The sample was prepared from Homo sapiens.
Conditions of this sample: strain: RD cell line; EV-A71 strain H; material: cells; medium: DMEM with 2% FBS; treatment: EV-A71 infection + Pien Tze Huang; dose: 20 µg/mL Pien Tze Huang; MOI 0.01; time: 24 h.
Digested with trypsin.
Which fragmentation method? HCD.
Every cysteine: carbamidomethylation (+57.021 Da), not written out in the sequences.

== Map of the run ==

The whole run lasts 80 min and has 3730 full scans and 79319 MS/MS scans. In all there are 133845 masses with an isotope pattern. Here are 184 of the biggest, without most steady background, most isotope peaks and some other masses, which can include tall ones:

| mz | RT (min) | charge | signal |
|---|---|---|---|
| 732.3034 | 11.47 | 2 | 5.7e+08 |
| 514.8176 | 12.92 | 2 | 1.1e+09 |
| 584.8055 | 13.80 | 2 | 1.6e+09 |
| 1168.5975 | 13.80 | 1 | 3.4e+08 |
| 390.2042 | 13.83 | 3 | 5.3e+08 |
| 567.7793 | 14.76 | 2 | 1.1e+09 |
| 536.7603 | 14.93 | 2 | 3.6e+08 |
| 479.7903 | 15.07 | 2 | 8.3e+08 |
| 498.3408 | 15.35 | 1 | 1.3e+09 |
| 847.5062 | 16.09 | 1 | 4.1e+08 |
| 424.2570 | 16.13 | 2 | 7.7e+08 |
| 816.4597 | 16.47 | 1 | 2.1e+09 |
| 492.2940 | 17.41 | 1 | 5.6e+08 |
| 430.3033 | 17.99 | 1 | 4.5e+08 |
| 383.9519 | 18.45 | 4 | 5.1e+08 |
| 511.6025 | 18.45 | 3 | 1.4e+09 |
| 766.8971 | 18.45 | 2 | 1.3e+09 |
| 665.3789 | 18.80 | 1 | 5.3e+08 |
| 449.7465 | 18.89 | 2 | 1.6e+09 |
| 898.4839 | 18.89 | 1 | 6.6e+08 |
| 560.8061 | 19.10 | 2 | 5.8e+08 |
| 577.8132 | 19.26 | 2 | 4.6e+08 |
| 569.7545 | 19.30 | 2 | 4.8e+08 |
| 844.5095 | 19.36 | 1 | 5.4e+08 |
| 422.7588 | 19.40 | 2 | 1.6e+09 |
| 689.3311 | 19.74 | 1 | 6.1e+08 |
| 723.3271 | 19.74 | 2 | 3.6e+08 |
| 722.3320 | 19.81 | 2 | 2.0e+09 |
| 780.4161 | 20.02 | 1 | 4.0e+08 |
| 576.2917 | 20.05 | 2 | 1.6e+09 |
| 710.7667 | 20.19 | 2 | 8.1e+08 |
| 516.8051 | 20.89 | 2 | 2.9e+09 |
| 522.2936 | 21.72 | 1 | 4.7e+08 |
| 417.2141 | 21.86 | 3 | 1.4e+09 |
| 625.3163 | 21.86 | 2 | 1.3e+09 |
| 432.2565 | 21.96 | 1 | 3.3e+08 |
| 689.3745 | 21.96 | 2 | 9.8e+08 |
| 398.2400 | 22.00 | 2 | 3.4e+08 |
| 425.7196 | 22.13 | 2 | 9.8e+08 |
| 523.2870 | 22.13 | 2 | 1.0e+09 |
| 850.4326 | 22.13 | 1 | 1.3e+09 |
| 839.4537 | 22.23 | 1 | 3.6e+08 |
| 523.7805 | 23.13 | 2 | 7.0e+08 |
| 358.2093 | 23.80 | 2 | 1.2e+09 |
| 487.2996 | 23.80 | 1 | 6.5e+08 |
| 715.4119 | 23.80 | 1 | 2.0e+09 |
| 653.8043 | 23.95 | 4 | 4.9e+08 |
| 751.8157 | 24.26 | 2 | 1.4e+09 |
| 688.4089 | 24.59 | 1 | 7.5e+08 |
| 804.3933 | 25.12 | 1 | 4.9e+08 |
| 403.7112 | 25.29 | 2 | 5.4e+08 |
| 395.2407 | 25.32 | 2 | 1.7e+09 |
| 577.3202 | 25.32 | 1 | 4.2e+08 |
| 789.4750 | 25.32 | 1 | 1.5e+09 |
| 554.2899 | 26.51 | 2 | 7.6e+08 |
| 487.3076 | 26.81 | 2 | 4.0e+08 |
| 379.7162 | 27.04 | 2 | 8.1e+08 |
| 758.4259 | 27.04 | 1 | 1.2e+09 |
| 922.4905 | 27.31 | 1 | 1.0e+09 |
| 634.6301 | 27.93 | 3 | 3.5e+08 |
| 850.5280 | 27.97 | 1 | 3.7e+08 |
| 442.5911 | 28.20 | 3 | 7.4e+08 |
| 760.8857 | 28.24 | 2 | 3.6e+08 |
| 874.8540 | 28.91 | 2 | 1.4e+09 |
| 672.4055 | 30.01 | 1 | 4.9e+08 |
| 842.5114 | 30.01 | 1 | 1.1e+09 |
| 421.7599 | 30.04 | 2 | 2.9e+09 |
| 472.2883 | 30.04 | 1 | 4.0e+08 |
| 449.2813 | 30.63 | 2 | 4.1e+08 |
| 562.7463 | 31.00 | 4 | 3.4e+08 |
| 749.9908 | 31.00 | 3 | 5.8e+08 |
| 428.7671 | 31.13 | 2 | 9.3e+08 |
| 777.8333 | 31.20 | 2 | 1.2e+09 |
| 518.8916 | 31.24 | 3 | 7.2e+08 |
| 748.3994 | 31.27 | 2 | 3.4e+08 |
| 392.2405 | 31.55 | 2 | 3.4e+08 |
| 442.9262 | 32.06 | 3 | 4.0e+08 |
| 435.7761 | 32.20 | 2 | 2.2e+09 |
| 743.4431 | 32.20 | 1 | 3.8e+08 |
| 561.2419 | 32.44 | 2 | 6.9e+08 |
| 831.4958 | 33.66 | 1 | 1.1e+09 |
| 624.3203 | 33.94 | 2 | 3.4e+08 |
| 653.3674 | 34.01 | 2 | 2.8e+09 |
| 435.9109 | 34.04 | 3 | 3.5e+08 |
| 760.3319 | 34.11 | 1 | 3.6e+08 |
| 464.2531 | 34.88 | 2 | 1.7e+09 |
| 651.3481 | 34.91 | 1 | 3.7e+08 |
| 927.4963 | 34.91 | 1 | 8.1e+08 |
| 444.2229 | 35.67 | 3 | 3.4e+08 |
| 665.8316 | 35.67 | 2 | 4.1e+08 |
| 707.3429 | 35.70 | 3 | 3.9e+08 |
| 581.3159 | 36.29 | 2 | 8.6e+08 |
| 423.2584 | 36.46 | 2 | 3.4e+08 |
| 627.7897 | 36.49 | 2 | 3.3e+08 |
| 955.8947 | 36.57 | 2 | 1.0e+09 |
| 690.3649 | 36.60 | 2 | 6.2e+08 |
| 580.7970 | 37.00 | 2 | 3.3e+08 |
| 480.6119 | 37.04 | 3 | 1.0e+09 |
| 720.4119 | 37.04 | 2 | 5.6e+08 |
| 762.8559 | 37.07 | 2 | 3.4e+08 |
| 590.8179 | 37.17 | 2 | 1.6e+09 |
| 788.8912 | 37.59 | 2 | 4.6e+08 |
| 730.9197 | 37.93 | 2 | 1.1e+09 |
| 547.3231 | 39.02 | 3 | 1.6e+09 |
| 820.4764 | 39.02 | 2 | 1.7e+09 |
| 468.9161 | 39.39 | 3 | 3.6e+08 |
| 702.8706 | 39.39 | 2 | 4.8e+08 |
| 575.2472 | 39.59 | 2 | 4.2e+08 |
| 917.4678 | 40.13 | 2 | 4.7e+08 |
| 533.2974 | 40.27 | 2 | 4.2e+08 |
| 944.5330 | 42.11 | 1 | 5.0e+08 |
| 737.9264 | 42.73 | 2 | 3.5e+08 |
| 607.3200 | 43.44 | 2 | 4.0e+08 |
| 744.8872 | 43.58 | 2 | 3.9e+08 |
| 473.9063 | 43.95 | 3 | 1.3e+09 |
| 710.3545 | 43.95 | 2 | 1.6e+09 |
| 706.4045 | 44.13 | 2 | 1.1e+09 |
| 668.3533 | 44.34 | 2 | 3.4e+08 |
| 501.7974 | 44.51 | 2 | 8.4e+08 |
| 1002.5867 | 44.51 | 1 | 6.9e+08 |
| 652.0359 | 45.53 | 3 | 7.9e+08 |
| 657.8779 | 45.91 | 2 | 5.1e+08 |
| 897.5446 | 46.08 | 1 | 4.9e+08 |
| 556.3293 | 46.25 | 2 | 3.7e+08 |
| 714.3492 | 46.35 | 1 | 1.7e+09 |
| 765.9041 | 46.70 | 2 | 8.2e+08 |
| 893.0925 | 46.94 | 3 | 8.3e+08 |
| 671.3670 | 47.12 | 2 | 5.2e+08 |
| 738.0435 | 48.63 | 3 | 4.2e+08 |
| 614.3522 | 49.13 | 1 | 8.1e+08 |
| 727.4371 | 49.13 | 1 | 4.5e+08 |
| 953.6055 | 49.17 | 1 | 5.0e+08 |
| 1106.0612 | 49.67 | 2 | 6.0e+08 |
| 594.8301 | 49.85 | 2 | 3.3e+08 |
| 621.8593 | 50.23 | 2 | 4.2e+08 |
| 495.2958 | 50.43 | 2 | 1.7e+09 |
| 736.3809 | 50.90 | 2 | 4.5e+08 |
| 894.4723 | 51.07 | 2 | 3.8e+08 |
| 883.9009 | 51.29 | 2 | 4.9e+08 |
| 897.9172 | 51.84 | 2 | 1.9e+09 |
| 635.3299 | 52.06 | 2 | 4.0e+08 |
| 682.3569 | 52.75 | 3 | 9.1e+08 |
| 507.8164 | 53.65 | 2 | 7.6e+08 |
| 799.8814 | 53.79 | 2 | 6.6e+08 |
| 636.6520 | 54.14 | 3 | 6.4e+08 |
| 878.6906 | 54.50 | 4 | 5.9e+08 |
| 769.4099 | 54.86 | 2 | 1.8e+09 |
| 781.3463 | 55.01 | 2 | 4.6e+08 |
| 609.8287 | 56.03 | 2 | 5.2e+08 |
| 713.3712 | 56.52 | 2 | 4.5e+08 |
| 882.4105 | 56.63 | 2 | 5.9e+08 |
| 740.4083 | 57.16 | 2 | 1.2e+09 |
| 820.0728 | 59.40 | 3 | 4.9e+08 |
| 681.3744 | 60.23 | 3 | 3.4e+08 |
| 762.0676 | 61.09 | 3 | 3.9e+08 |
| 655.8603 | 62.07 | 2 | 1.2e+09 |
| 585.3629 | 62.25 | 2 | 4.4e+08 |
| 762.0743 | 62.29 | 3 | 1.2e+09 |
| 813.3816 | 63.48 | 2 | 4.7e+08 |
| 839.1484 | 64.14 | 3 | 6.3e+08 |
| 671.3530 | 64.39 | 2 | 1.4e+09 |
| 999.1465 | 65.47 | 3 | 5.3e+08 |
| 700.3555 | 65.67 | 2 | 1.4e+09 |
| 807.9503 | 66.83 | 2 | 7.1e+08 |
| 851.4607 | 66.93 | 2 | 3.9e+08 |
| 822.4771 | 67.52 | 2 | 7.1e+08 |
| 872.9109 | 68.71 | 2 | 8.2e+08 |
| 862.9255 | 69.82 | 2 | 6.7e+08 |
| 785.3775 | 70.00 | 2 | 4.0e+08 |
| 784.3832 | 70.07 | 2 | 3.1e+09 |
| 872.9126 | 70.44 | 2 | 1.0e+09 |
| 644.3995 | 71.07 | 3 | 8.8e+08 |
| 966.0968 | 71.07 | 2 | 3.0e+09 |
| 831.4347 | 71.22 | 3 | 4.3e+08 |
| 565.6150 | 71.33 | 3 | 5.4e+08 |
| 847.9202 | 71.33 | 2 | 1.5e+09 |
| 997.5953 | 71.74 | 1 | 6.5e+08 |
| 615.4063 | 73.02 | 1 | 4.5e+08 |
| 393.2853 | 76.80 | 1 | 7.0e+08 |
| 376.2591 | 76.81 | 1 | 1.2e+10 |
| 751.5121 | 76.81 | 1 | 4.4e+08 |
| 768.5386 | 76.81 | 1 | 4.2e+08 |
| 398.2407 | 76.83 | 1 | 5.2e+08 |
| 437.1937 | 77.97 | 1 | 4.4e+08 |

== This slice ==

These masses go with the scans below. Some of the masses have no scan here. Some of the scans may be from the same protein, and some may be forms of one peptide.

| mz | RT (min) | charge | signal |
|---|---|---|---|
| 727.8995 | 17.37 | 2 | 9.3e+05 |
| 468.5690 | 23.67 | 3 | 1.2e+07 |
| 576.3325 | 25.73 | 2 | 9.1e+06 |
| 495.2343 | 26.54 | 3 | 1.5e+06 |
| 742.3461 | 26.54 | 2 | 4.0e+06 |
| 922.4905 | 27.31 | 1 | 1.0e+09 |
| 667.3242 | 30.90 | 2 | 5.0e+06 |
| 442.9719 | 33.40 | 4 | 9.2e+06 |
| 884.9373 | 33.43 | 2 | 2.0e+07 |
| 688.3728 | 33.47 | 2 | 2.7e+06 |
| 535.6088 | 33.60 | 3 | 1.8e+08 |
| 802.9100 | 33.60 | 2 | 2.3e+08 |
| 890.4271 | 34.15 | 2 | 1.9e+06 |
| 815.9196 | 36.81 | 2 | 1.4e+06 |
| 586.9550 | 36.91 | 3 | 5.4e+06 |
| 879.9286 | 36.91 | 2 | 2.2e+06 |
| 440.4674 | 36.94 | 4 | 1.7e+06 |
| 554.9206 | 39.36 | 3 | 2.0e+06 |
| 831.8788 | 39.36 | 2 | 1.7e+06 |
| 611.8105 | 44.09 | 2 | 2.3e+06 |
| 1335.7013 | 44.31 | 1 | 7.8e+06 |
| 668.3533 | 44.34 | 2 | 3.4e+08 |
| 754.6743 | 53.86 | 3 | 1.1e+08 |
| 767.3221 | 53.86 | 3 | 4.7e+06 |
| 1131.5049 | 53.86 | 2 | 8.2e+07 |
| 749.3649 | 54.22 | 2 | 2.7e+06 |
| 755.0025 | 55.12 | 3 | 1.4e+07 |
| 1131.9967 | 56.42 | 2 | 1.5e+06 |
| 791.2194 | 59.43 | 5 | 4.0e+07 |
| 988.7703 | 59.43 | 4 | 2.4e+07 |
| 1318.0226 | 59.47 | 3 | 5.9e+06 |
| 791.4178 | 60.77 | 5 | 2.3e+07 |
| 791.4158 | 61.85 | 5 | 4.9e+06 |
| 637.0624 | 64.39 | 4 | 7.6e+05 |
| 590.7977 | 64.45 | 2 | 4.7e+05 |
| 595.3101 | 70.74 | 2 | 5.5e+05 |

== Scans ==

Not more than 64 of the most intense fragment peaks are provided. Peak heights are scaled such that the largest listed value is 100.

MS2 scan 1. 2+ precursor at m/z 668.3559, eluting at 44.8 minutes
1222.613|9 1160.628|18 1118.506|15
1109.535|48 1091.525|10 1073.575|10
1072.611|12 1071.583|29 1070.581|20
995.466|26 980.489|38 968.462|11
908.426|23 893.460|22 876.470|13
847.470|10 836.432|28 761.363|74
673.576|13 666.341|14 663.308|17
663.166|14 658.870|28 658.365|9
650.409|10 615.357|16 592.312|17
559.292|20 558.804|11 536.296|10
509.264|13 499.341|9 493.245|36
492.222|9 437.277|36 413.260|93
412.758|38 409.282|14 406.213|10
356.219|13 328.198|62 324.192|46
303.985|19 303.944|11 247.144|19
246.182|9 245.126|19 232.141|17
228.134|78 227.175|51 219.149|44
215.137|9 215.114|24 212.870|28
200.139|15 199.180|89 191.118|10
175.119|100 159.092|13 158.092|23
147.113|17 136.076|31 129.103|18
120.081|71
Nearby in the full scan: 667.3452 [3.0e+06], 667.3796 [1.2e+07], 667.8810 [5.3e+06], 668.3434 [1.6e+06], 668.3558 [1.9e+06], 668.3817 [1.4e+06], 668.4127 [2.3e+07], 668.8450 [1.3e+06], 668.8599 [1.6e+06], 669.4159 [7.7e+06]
Assigned peaks:
147.113,y1 +K
246.182,y2 +V
406.213,y3 +C
493.245,y4 +S
592.312,y5 +V
836.432,y7 +PF
893.460,y8 +G
980.489,y9 +S
1109.535,y10 +E
1222.613,y11 +L
227.175,b2 +IL
356.219,b3 +E
129.103,y1-H2O
1091.525,y10-H2O
199.180,a2
120.081,imm(F)
Best hit: ILESGPFVSCVK, 99%

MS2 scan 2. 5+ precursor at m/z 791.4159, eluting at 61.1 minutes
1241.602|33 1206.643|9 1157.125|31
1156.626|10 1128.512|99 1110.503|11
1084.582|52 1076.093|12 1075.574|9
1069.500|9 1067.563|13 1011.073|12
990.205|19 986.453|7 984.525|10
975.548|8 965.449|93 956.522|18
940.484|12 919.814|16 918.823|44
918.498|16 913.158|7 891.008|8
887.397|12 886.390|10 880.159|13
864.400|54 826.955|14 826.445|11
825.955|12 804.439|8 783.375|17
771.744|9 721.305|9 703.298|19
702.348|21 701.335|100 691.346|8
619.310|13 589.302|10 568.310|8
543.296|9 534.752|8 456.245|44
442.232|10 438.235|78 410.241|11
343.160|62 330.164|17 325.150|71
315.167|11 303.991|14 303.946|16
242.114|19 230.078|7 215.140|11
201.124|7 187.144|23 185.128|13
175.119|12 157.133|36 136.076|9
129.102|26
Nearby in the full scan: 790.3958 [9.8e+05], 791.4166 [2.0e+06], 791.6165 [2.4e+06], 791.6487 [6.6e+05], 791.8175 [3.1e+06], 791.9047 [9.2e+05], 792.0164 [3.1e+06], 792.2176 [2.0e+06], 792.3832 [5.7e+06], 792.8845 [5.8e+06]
Assigned peaks:
442.232,y4
589.302,y5 +F
1084.582,y10
826.445,y15++
975.548,y18++ +GLK
1011.073,y19++ +A
1075.574,y20++ +E
1157.125,y21++ +Y
771.744,y21+++
1206.643,y22++ +V
918.823,y26+++
956.522,y27+++ +L
990.205,y28+++ +T
185.128,b2 +AI
886.390,b9
129.102,y1-H2O
701.335,y6-NH3
1067.563,y10-NH3
1069.500,b11-NH3
157.133,a2
230.078,DGG internal
315.167,ISN internal
330.164,TLD internal
343.160,NN(+0.98)L internal
568.310,PNN(+0.98)LK internal
136.076,imm(Y)
Best hit: AISNNEADAVTLDGGLVYEAGLKPNN(+0.98)LKPVVAEFHGTK, 40%; or AISNNEADAVTLDGGLVYEAGLKPN(+0.98)NLKPVVAEFHGTK, 40%
Localization is not certain.

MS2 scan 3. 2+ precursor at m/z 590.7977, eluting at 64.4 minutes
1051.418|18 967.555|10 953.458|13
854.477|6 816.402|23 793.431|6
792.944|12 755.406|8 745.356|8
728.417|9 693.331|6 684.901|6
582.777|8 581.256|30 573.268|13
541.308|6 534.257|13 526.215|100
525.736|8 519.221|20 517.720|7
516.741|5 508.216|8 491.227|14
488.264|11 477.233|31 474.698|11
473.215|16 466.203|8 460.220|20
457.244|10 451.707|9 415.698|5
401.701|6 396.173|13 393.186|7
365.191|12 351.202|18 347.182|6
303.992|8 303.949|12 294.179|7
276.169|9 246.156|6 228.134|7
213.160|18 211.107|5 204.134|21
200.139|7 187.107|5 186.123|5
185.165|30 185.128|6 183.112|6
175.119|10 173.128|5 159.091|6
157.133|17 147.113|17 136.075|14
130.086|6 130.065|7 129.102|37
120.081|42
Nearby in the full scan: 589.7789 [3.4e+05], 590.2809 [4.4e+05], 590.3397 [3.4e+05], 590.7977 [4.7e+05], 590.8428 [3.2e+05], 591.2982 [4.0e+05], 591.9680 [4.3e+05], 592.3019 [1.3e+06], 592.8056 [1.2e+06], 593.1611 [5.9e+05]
Assigned peaks:
147.113,y1 +K
204.134,y2 +G
351.202,y3 +F
488.264,y4 +H
745.356,y6 +QE
816.402,y7 +A
953.458,y8 +H
477.233,y8++
534.257,y9++ +N
228.134,b2 +LN
365.191,b3 +H
693.331,b6 +AQE
415.698,b7++ +H
129.102,y1-H2O
130.086,y1-NH3
186.123,y2-H2O
187.107,y2-NH3
525.736,y9-NH3++
211.107,b2-NH3
347.182,b3-H2O
200.139,a2
466.203,HAQE internal
120.081,imm(F)
Best hit: LNHAQEHFGK, 99%

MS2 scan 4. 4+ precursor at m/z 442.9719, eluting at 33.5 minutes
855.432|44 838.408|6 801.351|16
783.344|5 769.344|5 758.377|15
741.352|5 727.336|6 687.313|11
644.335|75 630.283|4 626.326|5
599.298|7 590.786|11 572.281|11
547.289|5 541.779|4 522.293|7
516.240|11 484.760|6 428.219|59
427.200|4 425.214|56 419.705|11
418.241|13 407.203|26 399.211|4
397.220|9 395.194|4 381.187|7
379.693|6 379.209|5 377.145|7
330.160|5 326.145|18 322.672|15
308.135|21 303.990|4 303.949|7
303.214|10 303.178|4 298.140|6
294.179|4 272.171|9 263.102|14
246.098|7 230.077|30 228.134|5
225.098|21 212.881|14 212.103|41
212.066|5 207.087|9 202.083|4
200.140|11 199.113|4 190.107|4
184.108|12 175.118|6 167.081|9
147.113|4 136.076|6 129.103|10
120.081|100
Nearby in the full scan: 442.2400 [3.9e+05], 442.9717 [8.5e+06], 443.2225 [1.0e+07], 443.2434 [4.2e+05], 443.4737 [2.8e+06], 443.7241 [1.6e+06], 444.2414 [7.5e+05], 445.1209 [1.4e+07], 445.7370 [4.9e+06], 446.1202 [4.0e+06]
Assigned peaks:
147.113,y1 +K
303.214,y2 +R
418.241,y3 +D
644.335,y5 +PE
322.672,y5++
758.377,y6 +N
379.693,y6++
855.432,y7 +P
428.219,y7++
484.760,y8++ +L
541.779,y9++ +N
599.298,y10++ +D
225.098,b2 +HS
326.145,b3 +T
425.214,b4 +V
572.281,b5 +F
687.313,b6 +D
801.351,b7 +N
129.103,y1-H2O
626.326,y5-H2O
741.352,y6-NH3
838.408,y7-NH3
419.705,y7-NH3++
590.786,y10-NH3++
207.087,b2-H2O
308.135,b3-H2O
407.203,b4-H2O
783.344,b7-H2O
397.220,a4
184.108,PN-CO internal
200.140,NL-CO internal
202.083,DN-CO internal
212.103,PN internal
228.134,NL internal
230.077,DN internal
263.102,FD internal
377.145,FDN internal
120.081,imm(F)
Best hit: HSTVFDNLPNPEDRK, 99%

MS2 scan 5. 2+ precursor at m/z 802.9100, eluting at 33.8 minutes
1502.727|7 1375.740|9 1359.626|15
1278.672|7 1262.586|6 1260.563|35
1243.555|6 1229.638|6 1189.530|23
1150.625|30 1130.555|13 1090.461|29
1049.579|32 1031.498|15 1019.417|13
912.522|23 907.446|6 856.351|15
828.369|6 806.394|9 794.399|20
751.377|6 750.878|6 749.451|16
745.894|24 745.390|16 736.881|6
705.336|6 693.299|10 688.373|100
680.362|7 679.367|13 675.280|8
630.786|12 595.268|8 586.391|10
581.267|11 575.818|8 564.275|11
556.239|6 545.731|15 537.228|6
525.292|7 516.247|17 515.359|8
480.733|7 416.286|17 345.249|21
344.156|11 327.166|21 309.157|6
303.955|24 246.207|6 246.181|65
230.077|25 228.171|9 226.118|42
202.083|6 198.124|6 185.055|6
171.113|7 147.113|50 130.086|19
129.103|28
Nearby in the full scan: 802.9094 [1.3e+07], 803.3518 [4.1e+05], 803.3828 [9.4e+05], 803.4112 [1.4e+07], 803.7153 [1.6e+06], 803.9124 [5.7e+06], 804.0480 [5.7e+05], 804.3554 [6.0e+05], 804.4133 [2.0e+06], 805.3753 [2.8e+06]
Assigned peaks:
147.113,y1 +K
246.181,y2 +V
345.249,y3 +V
416.286,y4 +A
515.359,y5 +V
586.391,y6 +A
749.451,y7 +Y
912.522,y8 +Y
1049.579,y9 +H
525.292,y9++
1150.625,y10 +T
575.818,y10++
1278.672,y11 +Q
1375.740,y12 +P
688.373,y12++
745.390,y13++ +N
230.077,b2 +DN
556.239,b5 +PQT
693.299,b6 +H
856.351,b7 +Y
1019.417,b8 +Y
1090.461,b9 +A
545.731,b9++
1189.530,b10 +V
595.268,b10++
1260.563,b11 +A
630.786,b11++
1359.626,b12 +V
129.103,y1-H2O
130.086,y1-NH3
228.171,y2-H2O
679.367,y12-H2O++
736.881,y13-NH3++
675.280,b6-H2O
537.228,b9-NH3++
1243.555,b11-NH3
202.083,a2
828.369,a7
794.399,p-NH3++
171.113,AV internal
198.124,PQ-CO internal
226.118,PQ internal
309.157,PQT-H2O internal
327.166,PQT internal
745.894,y13++ iso1
Best hit: DNPQTHYYAVAVVK, 99%

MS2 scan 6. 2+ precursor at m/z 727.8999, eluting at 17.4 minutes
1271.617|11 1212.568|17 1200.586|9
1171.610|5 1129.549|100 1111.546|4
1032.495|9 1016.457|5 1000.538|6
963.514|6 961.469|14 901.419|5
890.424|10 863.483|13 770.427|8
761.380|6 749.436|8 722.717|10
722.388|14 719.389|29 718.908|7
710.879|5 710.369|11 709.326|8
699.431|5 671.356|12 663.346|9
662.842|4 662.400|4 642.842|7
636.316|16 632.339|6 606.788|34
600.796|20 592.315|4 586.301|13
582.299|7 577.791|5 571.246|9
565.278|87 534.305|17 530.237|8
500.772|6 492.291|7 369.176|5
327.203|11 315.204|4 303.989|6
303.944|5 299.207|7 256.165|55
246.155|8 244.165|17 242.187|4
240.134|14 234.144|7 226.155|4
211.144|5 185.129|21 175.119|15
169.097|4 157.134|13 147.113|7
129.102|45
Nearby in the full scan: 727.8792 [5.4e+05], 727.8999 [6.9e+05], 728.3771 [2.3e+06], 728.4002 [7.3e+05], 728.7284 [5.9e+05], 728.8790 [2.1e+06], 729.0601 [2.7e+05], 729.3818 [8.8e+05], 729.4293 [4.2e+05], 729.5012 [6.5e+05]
Assigned peaks:
175.119,y1 +R
534.305,y4 +PVY
662.400,y5 +K
749.436,y6 +S
863.483,y7 +N
1000.538,y8 +H
500.772,y8++
1171.610,y10 +GN
586.301,y10++
642.842,y11++ +I
671.356,y12++ +G
592.315,b6
577.791,y10-NH3++
662.842,y12-NH3++
632.339,b12-NH3++
719.389,p-NH3++
Best hit: IGIGNHNSKPVYR, 99%
Probably co-isolated: ALAAPAAEEKEEAR (2+), giving b2 185.129, y2 246.155, b3 256.165, b4 327.203, y6 761.380, y7 890.424, y9 1032.495, y10 1129.549, y11 1200.586, y12 1271.617

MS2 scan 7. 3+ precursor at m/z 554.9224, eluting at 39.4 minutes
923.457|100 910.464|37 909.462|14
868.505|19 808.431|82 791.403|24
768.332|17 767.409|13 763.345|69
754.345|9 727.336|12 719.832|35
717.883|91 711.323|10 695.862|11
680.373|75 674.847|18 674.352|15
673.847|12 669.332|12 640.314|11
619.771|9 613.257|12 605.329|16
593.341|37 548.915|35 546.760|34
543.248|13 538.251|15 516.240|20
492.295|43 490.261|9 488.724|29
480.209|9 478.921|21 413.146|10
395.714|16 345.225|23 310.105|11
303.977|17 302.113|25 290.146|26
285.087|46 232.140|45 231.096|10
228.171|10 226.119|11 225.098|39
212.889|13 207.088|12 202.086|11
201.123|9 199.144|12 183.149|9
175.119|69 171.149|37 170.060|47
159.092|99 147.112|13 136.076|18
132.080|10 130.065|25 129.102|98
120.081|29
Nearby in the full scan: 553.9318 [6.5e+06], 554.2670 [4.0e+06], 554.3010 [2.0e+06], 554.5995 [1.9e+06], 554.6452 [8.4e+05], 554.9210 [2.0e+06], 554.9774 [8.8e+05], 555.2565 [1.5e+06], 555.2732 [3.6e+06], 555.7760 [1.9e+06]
Assigned peaks:
175.119,y1 +R
290.146,y2 +D
516.240,y4 +PE
727.336,y6 +PN
619.771,y10++
719.832,y12++ +TV
763.345,y13++ +S
225.098,b2 +HS
613.257,y5-NH3
711.323,y12-NH3++
754.345,y13-H2O++
207.088,b2-H2O
548.915,p-H2O+++
120.081,imm(F)
Best hit: HSTVFDNLPNPEDR plus a sodium ion in place of a proton (+21.982 Da), site not determined, 90%

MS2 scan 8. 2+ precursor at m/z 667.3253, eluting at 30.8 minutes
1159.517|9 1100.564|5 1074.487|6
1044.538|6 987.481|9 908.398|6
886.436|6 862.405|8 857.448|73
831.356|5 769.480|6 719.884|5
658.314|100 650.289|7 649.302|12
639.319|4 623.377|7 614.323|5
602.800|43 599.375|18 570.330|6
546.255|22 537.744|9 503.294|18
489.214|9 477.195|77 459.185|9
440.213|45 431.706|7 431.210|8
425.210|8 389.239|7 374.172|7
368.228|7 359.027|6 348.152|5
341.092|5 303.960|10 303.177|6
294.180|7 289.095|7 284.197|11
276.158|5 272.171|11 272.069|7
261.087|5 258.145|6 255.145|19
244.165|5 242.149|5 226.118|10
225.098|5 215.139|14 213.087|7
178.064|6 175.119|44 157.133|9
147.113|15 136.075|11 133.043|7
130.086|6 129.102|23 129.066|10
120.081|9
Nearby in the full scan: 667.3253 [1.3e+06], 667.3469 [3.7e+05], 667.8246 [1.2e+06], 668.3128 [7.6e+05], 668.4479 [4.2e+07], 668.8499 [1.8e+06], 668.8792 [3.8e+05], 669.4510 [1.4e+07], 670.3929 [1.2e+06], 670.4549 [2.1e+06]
Assigned peaks:
175.119,y1 +R
303.177,y2 +Q
503.294,y4 +SI
857.448,y7 +PQE
546.255,y9++ +PD(+21.98)
602.800,y10++ +L
477.195,b4
831.356,b7 +PQE
1159.517,b10 +SIQ
614.323,y5-H2O
489.214,y8-NH3++
1074.487,y9-NH3
537.744,y9-NH3++
459.185,b4-H2O
215.139,a2
658.314,p-H2O++
226.118,PQ internal
242.149,IQ internal
348.152,LPD(+21.98) internal
Best hit: ELPDPQESIQR plus a sodium ion in place of a proton (+21.982 Da), site not determined, 90%

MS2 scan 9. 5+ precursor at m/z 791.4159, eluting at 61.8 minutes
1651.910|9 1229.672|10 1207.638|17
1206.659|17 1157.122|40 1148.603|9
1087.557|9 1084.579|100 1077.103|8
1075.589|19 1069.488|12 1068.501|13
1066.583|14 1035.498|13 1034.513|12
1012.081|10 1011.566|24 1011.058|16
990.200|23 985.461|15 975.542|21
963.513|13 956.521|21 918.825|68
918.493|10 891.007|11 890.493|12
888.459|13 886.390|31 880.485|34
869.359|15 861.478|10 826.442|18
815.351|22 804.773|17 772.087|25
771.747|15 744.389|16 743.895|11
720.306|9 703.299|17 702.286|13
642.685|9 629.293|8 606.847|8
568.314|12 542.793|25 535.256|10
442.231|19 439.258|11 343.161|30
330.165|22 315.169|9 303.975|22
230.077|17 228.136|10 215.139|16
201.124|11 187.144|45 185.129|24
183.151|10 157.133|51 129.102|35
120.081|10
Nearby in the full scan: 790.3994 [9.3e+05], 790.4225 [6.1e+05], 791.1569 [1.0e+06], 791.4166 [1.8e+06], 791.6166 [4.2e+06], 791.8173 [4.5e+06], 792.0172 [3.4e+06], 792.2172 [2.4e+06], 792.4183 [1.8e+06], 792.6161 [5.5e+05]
Assigned peaks:
888.459,y8
1084.579,y10 +PV
542.793,y10++
606.847,y11++ +K
1651.910,y15
826.442,y15++
890.493,y16++ +K
975.542,y18++ +GL
1011.058,y19++ +A
1075.589,y20++ +E
1157.122,y21++ +Y
771.747,y21+++
1206.659,y22++ +V
804.773,y22+++
861.478,y24+++ +GL
880.485,y25+++ +G
918.825,y26+++ +D
956.521,y27+++ +L
990.200,y28+++ +T
185.129,b2 +AI
629.293,b6
815.351,b8 +AD
886.390,b9 +A
985.461,b10 +V
129.102,y1-H2O
1066.583,y10-H2O
1148.603,y21-NH3++
869.359,b9-NH3
1068.501,b11-H2O
1069.488,b11-NH3
157.133,a2
187.144,TL-CO internal
201.124,IS internal
215.139,TL internal
228.136,GGL internal
230.077,NN(+0.98) internal
315.169,ISN internal
330.165,TLD internal
343.161,NN(+0.98)L internal
568.314,PNN(+0.98)LK internal
120.081,imm(F)
772.087,y21+++ iso1
1011.566,y19++ iso1
Best hit: AISNNEADAVTLDGGLVYEAGLKPNN(+0.98)LKPVVAEFHGTK, 50%; or AISNNEADAVTLDGGLVYEAGLKPN(+0.98)NLKPVVAEFHGTK, 45%
Localization is not certain.

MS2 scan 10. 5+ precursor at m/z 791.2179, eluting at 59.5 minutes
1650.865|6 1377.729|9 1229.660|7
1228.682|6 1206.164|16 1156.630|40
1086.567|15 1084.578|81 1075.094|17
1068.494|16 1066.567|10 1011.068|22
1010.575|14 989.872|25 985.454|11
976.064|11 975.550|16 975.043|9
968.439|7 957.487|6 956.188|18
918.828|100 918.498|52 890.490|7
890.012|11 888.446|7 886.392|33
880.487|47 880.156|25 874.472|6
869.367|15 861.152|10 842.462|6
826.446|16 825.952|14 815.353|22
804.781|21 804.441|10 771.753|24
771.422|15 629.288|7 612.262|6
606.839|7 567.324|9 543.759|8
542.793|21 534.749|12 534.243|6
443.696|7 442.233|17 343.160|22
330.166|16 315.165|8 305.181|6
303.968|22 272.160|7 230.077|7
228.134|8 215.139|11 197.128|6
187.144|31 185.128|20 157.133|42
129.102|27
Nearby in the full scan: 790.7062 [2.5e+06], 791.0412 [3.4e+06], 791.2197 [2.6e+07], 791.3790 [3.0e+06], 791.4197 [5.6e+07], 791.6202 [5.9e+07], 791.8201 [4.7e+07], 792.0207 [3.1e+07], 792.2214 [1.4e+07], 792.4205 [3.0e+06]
Assigned peaks:
305.181,y3 +GTK
442.233,y4 +H
888.446,y8
1084.578,y10 +PV
542.793,y10++
606.839,y11++ +K
1650.865,y15
825.952,y15++
890.012,y16++ +K
975.043,y18++ +GL
1010.575,y19++ +A
1075.094,y20++ +E
1156.630,y21++ +Y
771.422,y21+++
1206.164,y22++ +V
804.441,y22+++
861.152,y24+++ +GL
880.156,y25+++ +G
918.498,y26+++ +D
956.188,y27+++ +L
989.872,y28+++ +T
185.128,b2 +AI
272.160,b3 +S
629.288,b6 +NNE
815.353,b8 +AD
886.392,b9 +A
985.454,b10 +V
129.102,y1-H2O
1066.567,y10-H2O
612.262,b6-NH3
869.367,b9-NH3
968.439,b10-NH3
1068.494,b11-H2O
157.133,a2
187.144,TL-CO internal
197.128,PV internal
215.139,TL internal
228.134,NL internal
230.077,DGG internal
315.165,ISN internal
330.166,TLD internal
343.160,LDGG internal
567.324,PNNLK internal
771.753,y21+++ iso1
804.781,y22+++ iso1
826.446,y15++ iso1
880.487,y25+++ iso1
918.828,y26+++ iso1
975.550,y18++ iso1
1011.068,y19++ iso1
Best hit: AISNNEADAVTLDGGLVYEAGLKPNNLKPVVAEFHGTK, 99%

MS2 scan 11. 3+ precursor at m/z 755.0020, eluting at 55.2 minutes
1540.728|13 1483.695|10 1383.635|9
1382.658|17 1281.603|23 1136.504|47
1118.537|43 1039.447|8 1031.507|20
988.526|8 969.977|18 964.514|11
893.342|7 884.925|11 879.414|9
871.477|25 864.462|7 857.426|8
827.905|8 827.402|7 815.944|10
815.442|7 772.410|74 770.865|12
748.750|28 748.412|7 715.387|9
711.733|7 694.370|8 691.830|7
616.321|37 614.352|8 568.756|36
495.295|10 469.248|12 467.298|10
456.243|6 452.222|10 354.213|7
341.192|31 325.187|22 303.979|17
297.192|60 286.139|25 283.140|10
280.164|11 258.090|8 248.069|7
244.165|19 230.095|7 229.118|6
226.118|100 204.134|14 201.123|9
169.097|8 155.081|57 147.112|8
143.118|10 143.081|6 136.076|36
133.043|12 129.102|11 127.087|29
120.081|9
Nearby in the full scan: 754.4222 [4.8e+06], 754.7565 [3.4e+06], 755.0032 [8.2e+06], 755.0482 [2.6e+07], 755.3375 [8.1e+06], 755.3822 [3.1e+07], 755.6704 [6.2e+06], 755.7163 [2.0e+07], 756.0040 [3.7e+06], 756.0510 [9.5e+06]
Assigned peaks:
147.112,y1 +K
244.165,y2 +P
879.414,y8
1039.447,y9 +C
1136.504,y10 +P
568.756,y10++
143.081,b2 +AA
129.102,y1-H2O
120.081,imm(F)
133.043,imm(C(cam))
Best hit: AAAN(+0.98)FFSASCVPCADQSSFPK, 65%; or AAANFFSASCVPCADQSSFPK with an M+1 precursor, 5%
The extra dalton could be deamidation or an isotope peak.

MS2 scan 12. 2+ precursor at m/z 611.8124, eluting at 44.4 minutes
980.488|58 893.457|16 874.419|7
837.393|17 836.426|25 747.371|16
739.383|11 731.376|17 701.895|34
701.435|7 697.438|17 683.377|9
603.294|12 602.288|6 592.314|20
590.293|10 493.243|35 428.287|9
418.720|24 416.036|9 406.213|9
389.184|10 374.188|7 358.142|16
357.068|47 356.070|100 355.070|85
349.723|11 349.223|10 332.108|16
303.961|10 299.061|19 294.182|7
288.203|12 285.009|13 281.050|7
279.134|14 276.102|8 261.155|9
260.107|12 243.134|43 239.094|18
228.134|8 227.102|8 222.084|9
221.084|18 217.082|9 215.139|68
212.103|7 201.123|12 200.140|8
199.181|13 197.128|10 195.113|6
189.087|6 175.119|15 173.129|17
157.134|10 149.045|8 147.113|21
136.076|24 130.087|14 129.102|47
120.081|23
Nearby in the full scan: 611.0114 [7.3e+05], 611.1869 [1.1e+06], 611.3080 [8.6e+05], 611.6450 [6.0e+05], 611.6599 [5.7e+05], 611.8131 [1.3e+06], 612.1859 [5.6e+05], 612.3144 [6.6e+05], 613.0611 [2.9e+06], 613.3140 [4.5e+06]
Relative to scan 1, the neutral mass is about 113.09 Da lighter. Recurring here: scan 1's y1, y3, y4, y5, y7, y8 and y9. Shifted by that mass: that scan's b3 to 243.134 (b2 here).
Assigned peaks:
147.113,y1 +K
406.213,y3 +CV
493.243,y4 +S
592.314,y5 +V
739.383,y6 +F
836.426,y7 +P
418.720,y7++
893.457,y8 +G
980.488,y9 +S
243.134,b2 +LE
129.102,y1-H2O
130.087,y1-NH3
389.184,y3-NH3
215.139,a2
603.294,p-NH3++
120.081,imm(F)
Best hit: LESGPFVSCVK, 99%

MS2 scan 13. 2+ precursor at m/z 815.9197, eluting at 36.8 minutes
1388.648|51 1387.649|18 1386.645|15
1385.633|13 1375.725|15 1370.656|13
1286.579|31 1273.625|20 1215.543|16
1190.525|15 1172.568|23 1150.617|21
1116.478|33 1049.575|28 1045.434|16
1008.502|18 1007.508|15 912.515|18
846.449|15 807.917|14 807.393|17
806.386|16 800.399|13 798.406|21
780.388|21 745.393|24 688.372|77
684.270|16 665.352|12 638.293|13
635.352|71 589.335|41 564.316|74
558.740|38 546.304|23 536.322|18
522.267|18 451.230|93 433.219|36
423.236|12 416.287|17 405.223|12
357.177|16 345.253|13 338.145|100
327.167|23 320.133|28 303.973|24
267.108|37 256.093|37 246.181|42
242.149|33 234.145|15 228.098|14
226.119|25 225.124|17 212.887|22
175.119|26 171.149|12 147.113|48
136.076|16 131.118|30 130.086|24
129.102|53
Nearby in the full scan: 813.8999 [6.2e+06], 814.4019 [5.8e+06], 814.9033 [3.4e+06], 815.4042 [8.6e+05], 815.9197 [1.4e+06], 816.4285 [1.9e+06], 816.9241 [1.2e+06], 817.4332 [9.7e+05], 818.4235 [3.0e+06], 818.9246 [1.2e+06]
Against scan 5, this peptide measures about 26.02 Da heavier. Recurring here: scan 5's y3, y4, y8, y9, y10, y12, y12++ and y13++. Moved by the same mass, divided by the ion's charge: that scan's b2 to 256.093, b8 to 1045.434, b9 to 1116.478, b9++ to 558.740, b10 to 1215.543.
Assigned peaks:
147.113,y1 +K
246.181,y2 +V
345.253,y3 +V
416.287,y4 +A
912.515,y8
1049.575,y9 +H
1150.617,y10 +T
1375.725,y12 +PQ
688.372,y12++
745.393,y13++ +N
256.093,b2 +(+26.02)-DN
1045.434,b8
1116.478,b9 +A
558.740,b9++
1215.543,b10 +V
1286.579,b11 +A
129.102,y1-H2O
130.086,y1-NH3
228.098,a2
807.393,p-NH3++
242.149,AVA internal
327.167,PQT internal
136.076,imm(Y)
Best hit: (+26.02)-DNPQTHYYAVAVVK, 75%

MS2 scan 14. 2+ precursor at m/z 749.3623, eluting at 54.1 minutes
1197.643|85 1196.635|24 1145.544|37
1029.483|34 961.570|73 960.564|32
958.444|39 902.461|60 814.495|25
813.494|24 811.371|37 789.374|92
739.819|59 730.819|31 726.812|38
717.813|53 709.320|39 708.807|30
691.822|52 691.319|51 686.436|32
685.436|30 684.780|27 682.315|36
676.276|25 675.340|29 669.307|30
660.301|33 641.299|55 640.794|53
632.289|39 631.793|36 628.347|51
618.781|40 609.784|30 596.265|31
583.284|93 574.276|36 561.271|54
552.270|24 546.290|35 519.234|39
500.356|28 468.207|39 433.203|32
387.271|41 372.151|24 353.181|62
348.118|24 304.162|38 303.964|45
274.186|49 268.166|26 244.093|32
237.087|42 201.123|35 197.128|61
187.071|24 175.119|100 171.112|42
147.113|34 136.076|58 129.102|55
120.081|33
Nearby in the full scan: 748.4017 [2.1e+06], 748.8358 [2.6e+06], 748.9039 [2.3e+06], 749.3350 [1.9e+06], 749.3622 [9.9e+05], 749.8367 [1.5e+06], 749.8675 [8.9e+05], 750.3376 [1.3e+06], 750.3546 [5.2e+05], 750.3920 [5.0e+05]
Assigned peaks:
175.119,y1 +R
304.162,y2 +E
433.203,y3 +E
546.290,y4 +L
675.340,y5 +E
789.374,y6 +N
902.461,y7 +L
1145.544,y9 +DQ
353.181,b3 +(-17.03)-QIQ
468.207,b4 +D
596.265,b5 +Q
197.128,a2
372.151,QDQ internal
Best hit: (-17.03)-QIQDQLNELEER, 99%

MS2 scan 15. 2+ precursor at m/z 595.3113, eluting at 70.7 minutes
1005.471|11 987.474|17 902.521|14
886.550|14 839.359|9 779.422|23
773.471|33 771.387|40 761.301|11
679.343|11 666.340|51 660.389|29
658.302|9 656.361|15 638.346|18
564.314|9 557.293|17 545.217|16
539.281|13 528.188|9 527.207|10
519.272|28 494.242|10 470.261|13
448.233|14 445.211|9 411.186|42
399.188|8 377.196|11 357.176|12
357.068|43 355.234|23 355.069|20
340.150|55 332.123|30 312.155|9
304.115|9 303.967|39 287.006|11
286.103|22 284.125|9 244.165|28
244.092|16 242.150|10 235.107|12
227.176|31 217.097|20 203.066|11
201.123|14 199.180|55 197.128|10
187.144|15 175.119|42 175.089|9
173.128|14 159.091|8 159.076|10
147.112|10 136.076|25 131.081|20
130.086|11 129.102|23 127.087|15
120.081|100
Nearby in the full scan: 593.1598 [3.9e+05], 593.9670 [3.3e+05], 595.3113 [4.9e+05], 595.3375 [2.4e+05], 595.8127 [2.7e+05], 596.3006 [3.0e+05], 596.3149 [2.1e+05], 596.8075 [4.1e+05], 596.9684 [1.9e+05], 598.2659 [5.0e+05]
Assigned peaks:
175.119,y1 +R
377.196,y3 +AM
448.233,y4 +A
519.272,y5 +A
666.340,y6 +F
779.422,y7 +L
340.150,b3 +(-17.03)-QEV
411.186,b4 +A
312.155,a3
120.081,imm(F)
Best hit: (-17.03)-QEVALFAAAMR, 90%

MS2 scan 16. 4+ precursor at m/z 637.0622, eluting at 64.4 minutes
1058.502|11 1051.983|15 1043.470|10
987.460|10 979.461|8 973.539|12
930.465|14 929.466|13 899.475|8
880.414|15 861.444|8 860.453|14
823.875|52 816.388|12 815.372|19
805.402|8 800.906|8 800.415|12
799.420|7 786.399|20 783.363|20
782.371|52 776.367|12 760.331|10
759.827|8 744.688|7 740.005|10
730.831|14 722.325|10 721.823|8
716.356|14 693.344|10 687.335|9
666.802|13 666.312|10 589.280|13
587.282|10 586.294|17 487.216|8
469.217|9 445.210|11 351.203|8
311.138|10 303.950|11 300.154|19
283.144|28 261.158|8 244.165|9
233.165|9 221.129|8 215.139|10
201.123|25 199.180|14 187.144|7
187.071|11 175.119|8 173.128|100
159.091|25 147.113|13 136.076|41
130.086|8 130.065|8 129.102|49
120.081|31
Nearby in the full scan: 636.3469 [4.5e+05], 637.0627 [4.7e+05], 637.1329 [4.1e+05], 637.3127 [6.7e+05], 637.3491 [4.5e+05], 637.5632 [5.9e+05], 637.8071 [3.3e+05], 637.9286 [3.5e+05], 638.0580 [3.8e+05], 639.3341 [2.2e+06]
Assigned peaks:
147.113,y1 +K
351.203,y3 +FG
816.388,y7
730.831,y12++
823.875,y13++ +W
880.414,y14++ +I
587.282,y14+++
987.460,y16++ +DV
1051.983,y17++ +E
782.371,y20+++ +GGK
201.123,b2 +TV
687.335,b7
786.399,b8 +V
899.475,b9 +I
129.102,y1-H2O
130.086,y1-NH3
300.154,y5-H2O++
721.823,y12-H2O++
722.325,y12-NH3++
1043.470,y17-NH3++
173.128,a2
120.081,imm(F)
159.091,imm(W)
Best hit: TVGGKEDVIWELLNHAQEHFGK + a calcium ion in place of two protons (+37.947 Da) (site open), 40%

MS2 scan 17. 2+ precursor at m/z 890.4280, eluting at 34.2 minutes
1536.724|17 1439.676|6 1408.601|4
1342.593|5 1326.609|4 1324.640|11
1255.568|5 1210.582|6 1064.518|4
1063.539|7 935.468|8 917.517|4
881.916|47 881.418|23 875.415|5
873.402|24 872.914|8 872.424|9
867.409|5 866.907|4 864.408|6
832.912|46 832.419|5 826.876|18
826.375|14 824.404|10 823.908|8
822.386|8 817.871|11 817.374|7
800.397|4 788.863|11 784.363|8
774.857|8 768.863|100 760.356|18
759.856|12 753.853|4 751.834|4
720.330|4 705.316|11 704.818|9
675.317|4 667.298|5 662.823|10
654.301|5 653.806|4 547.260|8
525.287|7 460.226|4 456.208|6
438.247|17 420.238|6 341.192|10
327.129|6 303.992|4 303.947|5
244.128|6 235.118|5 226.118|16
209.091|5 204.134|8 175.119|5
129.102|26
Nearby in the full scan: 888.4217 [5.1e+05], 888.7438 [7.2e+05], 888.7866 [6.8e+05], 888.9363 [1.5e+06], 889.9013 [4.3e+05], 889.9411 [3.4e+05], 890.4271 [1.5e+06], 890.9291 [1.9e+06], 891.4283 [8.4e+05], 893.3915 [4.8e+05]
Assigned peaks: no assignments
Best hit: no peptide assigned

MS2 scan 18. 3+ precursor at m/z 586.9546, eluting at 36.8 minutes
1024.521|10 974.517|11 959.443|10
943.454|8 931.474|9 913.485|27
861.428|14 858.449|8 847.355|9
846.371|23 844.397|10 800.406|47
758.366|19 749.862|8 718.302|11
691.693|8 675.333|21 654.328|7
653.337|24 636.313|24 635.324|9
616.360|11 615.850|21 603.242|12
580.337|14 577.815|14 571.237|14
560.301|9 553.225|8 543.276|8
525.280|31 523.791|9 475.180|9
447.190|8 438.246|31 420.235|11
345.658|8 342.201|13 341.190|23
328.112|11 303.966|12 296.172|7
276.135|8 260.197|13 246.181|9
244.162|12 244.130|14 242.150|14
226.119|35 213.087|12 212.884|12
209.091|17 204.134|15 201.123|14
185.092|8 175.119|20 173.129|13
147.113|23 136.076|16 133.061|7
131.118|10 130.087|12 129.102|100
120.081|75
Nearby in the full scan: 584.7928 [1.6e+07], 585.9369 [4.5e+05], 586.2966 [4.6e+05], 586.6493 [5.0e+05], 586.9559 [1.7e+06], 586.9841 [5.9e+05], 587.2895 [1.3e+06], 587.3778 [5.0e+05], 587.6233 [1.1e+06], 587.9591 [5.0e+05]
Assigned peaks:
147.113,y1 +K
204.134,y2 +G
341.190,y3 +H
438.246,y4 +P
525.280,y5 +S
653.337,y6 +Q
800.406,y7 +F
913.485,y8 +L
758.366,y13++
244.130,b2 +DK
571.237,b5 +PDN(+0.98)
718.302,b6 +F
846.371,b7 +Q
959.443,b8 +L
129.102,y1-H2O
130.087,y1-NH3
420.235,y4-H2O
635.324,y6-H2O
636.313,y6-NH3
1024.521,y9-NH3
749.862,y13-NH3++
226.119,b2-H2O
553.225,b5-H2O
185.092,SP internal
213.087,PD internal
242.150,QL internal
276.135,FQ internal
328.112,PDN(+0.98) internal
475.180,PDN(+0.98)F internal
603.242,PDN(+0.98)FQ internal
120.081,imm(F)
Best hit: DKPDN(+0.98)FQLFQSPHGK, 98%

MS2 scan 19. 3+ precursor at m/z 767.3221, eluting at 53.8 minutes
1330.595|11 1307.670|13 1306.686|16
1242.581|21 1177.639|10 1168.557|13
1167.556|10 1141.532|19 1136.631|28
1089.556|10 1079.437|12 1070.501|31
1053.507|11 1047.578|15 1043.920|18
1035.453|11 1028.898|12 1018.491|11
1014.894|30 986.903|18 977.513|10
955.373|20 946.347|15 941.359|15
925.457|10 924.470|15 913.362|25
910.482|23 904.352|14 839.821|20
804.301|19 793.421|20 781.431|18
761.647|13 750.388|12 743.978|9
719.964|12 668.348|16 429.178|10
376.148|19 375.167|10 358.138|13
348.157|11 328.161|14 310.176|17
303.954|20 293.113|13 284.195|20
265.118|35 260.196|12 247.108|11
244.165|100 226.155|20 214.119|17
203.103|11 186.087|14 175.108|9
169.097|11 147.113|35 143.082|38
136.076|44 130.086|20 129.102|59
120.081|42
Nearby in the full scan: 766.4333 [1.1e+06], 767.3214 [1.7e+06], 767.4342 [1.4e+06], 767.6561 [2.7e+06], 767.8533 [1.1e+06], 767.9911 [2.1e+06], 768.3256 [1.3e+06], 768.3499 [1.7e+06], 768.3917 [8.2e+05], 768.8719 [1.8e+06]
Assigned peaks:
147.113,y1 +K
244.165,y2 +P
839.821,y15++
913.362,y16++ +F
986.903,y17++ +F
1043.920,y18++ +N
1079.437,y19++ +A
719.964,y19+++
143.082,b2 +AA
214.119,b3 +A
328.161,b4 +N
129.102,y1-H2O
130.086,y1-NH3
226.155,y2-H2O
904.352,y16-H2O++
761.647,p-NH3+++
120.081,imm(F)
Best hit: AAANFFSASCVPCADQSSFPK with a calcium ion in place of two protons (+37.947 Da) (unlocalised), 40%

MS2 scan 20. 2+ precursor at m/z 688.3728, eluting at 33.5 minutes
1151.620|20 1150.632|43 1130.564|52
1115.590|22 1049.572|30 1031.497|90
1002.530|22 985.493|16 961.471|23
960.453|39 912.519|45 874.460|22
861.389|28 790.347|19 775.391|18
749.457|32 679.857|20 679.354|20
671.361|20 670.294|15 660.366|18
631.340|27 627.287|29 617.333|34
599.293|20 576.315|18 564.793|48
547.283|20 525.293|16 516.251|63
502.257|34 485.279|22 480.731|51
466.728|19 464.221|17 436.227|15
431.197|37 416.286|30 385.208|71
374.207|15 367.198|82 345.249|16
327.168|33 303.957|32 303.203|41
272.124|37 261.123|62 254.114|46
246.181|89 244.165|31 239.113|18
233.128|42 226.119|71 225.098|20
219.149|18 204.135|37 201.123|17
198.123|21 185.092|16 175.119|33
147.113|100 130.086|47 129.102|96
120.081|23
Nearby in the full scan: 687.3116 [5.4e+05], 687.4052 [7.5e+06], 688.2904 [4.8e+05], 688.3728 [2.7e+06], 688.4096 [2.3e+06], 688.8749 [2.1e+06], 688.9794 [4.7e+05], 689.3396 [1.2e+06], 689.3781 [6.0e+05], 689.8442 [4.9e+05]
Compared with scan 5, the neutral mass is about 229.07 Da lighter. Recurring here: that scan's y2, y3, y4, y7, y8, y9, y9++ and y10. Shifted by that mass: scan 5's b5 to 327.168 (b3 here), b6 to 464.221 (b4 here), b7 to 627.287 (b5 here), b8 to 790.347 (b6 here), b9 to 861.389 (b7 here).
Assigned peaks:
147.113,y1 +K
246.181,y2 +V
345.249,y3 +V
416.286,y4 +A
749.457,y7 +YAV
912.519,y8 +Y
1049.572,y9 +H
525.293,y9++
1150.632,y10 +T
226.119,b2 +PQ
327.168,b3 +T
464.221,b4 +H
627.287,b5 +Y
790.347,b6 +Y
861.389,b7 +A
431.197,b7++
960.453,b8 +V
480.731,b8++
1031.497,b9 +A
516.251,b9++
1130.564,b10 +V
129.102,y1-H2O
130.086,y1-NH3
198.123,a2
436.227,a4
599.293,a5
679.857,p-NH3++
239.113,TH internal
Best hit: PQTHYYAVAVVK, 99%

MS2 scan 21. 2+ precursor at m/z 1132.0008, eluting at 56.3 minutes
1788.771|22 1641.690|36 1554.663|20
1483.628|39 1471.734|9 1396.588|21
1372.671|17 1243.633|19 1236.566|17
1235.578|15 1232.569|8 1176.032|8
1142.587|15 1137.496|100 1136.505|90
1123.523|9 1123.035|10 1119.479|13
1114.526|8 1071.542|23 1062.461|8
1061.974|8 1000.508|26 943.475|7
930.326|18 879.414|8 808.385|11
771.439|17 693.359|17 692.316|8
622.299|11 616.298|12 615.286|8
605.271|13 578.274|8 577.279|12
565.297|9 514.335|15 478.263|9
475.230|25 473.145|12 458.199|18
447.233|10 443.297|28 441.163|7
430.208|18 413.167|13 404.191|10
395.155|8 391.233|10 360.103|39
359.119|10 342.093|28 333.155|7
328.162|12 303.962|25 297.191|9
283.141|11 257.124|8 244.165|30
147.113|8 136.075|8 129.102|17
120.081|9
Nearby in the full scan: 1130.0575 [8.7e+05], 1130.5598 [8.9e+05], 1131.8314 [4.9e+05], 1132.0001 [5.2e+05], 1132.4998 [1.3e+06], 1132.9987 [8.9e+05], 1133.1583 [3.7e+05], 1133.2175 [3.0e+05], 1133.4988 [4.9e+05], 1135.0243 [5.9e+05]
Assigned peaks: no assignments
Best hit: unassigned

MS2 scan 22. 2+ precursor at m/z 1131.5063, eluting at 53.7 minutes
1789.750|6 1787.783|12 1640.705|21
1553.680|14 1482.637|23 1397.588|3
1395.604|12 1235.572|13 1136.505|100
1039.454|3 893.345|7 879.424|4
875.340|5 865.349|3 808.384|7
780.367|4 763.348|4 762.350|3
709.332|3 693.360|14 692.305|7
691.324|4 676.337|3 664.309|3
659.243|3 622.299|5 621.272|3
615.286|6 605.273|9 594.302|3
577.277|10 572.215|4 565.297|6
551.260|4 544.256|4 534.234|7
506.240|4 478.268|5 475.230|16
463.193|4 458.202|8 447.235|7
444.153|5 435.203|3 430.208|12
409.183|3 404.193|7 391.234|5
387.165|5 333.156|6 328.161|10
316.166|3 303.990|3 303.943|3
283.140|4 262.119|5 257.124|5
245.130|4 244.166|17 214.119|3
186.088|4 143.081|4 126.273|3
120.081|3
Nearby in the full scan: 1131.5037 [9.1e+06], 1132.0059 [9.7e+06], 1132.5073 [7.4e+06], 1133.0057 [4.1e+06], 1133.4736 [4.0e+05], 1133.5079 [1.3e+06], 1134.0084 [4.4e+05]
Assigned peaks:
244.166,y2 +PK
391.234,y3 +F
478.268,y4 +S
565.297,y5 +S
693.360,y6 +Q
808.384,y7 +D
879.424,y8 +A
1039.454,y9 +C
1136.505,y10 +P
1235.572,y11 +V
1395.604,y12 +C
1482.637,y13 +S
1553.680,y14 +A
1640.705,y15 +S
1787.783,y16 +F
143.081,b2 +AA
214.119,b3 +A
328.161,b4 +N
475.230,b5 +F
622.299,b6 +F
709.332,b7 +S
780.367,b8 +A
676.337,y6-NH3
458.202,b5-NH3
605.273,b6-NH3
691.324,b7-H2O
692.305,b7-NH3
762.350,b8-H2O
763.348,b8-NH3
447.235,a5
594.302,a6
186.088,AN internal
245.130,FP internal
257.124,AAN internal
262.119,NF internal
333.156,ANF internal
404.193,AANF internal
444.153,PCAD internal
572.215,PCADQ internal
659.243,PCADQS internal
120.081,imm(F)
Best hit: AAANFFSASCVPCADQSSFPK, 99%

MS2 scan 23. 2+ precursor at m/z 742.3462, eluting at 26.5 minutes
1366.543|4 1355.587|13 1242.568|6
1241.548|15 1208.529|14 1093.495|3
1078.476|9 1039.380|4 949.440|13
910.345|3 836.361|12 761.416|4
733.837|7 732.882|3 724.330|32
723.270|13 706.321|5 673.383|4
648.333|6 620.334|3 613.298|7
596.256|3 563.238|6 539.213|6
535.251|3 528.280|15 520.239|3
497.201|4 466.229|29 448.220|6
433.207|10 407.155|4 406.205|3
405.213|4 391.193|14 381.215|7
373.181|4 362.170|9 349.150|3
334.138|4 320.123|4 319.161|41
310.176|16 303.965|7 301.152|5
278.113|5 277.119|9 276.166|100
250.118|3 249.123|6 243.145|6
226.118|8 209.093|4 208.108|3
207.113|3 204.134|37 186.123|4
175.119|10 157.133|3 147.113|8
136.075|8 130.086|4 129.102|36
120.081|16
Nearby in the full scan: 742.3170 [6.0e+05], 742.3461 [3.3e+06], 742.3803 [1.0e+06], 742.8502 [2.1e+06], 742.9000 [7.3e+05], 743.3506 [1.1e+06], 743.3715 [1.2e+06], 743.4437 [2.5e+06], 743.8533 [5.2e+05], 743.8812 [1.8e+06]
Assigned peaks:
175.119,y1 +R
276.166,y2 +T
391.193,y3 +N(+0.98)
563.238,y5 +GD
723.270,y6 +C
836.361,y7 +L
949.440,y8 +L
1078.476,y9 +E
1241.548,y10 +Y
1355.587,y11 +N
243.145,b2 +KN
406.205,b3 +Y
535.251,b4 +E
648.333,b5 +L
761.416,b6 +L
381.215,b6++
1093.495,b9 +CGD
1208.529,b10 +N(+0.98)
373.181,y3-H2O
226.118,b2-NH3
596.256,b10-NH3++
733.837,p-NH3++
250.118,NY-CO internal
278.113,NY internal
407.155,NYE internal
520.239,NYEL internal
136.075,imm(Y)
Best hit: KNYELLCGDN(+0.98)TR, 99%

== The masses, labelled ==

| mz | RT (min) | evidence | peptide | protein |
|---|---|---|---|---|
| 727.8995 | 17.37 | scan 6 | IGIGNHNSKPVYR | RTF1 |
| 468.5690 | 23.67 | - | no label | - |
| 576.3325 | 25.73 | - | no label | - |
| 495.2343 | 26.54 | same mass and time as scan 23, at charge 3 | KNYELLCGDN(+0.98)TR | TF of Bos taurus, a contaminant |
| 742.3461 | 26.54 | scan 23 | KNYELLCGDN(+0.98)TR | TF of Bos taurus, a contaminant |
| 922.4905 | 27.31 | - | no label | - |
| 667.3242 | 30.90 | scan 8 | ELPDPQESIQR + a sodium ion in place of a proton (+21.982 Da) (site open) | TF of Bos taurus, a contaminant |
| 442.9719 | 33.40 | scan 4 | HSTVFDNLPNPEDRK | TF of Bos taurus, a contaminant |
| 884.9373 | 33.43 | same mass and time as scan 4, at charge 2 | HSTVFDNLPNPEDRK | TF of Bos taurus, a contaminant |
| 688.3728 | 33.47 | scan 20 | PQTHYYAVAVVK | TF of Bos taurus, a contaminant |
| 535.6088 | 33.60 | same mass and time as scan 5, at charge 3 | DNPQTHYYAVAVVK | TF of Bos taurus, a contaminant |
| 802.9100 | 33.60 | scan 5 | DNPQTHYYAVAVVK | TF of Bos taurus, a contaminant |
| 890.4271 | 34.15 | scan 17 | no label | - |
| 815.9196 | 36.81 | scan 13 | (+26.02)-DNPQTHYYAVAVVK (uncertain) | TF of Bos taurus, a contaminant, if the peptide is right |
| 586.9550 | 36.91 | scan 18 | DKPDN(+0.98)FQLFQSPHGK | TF of Bos taurus, a contaminant |
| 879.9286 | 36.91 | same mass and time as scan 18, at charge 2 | DKPDN(+0.98)FQLFQSPHGK | TF of Bos taurus, a contaminant |
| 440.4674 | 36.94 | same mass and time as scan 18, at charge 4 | DKPDN(+0.98)FQLFQSPHGK | TF of Bos taurus, a contaminant |
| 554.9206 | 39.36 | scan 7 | HSTVFDNLPNPEDR and a sodium ion in place of a proton (+21.982 Da), position not fixed by the fragments | TF of Bos taurus, a contaminant |
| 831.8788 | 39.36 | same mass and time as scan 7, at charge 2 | HSTVFDNLPNPEDR, carrying a sodium ion in place of a proton (+21.982 Da) at an undetermined site | TF of Bos taurus, a contaminant |
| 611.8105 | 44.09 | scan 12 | LESGPFVSCVK | TF of Bos taurus, a contaminant |
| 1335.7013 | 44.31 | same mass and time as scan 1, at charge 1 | ILESGPFVSCVK | TF of Bos taurus, a contaminant |
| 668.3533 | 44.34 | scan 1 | ILESGPFVSCVK | TF of Bos taurus, a contaminant |
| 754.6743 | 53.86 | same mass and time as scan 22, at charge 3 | AAANFFSASCVPCADQSSFPK | TF of Bos taurus, a contaminant |
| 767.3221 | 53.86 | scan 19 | AAANFFSASCVPCADQSSFPK and a calcium ion in place of two protons (+37.947 Da), position not fixed by the fragments (only a guess) | TF of Bos taurus, a contaminant, if the peptide is right |
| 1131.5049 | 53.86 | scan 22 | AAANFFSASCVPCADQSSFPK | TF of Bos taurus, a contaminant |
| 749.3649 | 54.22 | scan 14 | (-17.03)-QIQDQLNELEER | RTF1 |
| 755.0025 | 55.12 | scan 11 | AAAN(+0.98)FFSASCVPCADQSSFPK (uncertain) | TF of Bos taurus, a contaminant, if the peptide is right |
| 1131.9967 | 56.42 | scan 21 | no label | - |
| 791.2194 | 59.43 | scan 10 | AISNNEADAVTLDGGLVYEAGLKPNNLKPVVAEFHGTK | TF of Bos taurus, a contaminant |
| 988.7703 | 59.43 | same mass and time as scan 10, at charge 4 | AISNNEADAVTLDGGLVYEAGLKPNNLKPVVAEFHGTK | TF of Bos taurus, a contaminant |
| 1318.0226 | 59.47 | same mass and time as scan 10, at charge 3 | AISNNEADAVTLDGGLVYEAGLKPNNLKPVVAEFHGTK | TF of Bos taurus, a contaminant |
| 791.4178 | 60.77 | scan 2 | AISNNEADAVTLDGGLVYEAGLKPNN(+0.98)LKPVVAEFHGTK (only a guess) | TF of Bos taurus, a contaminant, if the peptide is right |
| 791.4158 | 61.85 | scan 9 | AISNNEADAVTLDGGLVYEAGLKPNN(+0.98)LKPVVAEFHGTK (site uncertain) | TF of Bos taurus, a contaminant |
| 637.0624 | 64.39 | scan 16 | TVGGKEDVIWELLNHAQEHFGK with a calcium ion in place of two protons (+37.947 Da) (unlocalised) (only a guess) | TF of Bos taurus, a contaminant, if the peptide is right |
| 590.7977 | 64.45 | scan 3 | LNHAQEHFGK | TF of Bos taurus, a contaminant |
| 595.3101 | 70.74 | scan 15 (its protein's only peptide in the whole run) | (-17.03)-QEVALFAAAMR | AACS (rests on one peptide) |

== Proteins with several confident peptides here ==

- Scans 1, 3, 4, 5, 7, 8, 9, 10, 12, 18, 20, 22 and 23: 12 peptides of Serotransferrin (TF, Q29443, Bos taurus), a common contaminant. These scans cover residues 48-59, 69-120, 156-187, 230-255 and 290-314 of its 704 residues. Scans 2, 11, 13, 16 and 19 may belong here too.
- Scans 6 and 14: 2 peptides of RNA polymerase-associated protein RTF1 homolog (RTF1, Q92541). These scans cover residues 389-401 and 534-545 of its 710 residues.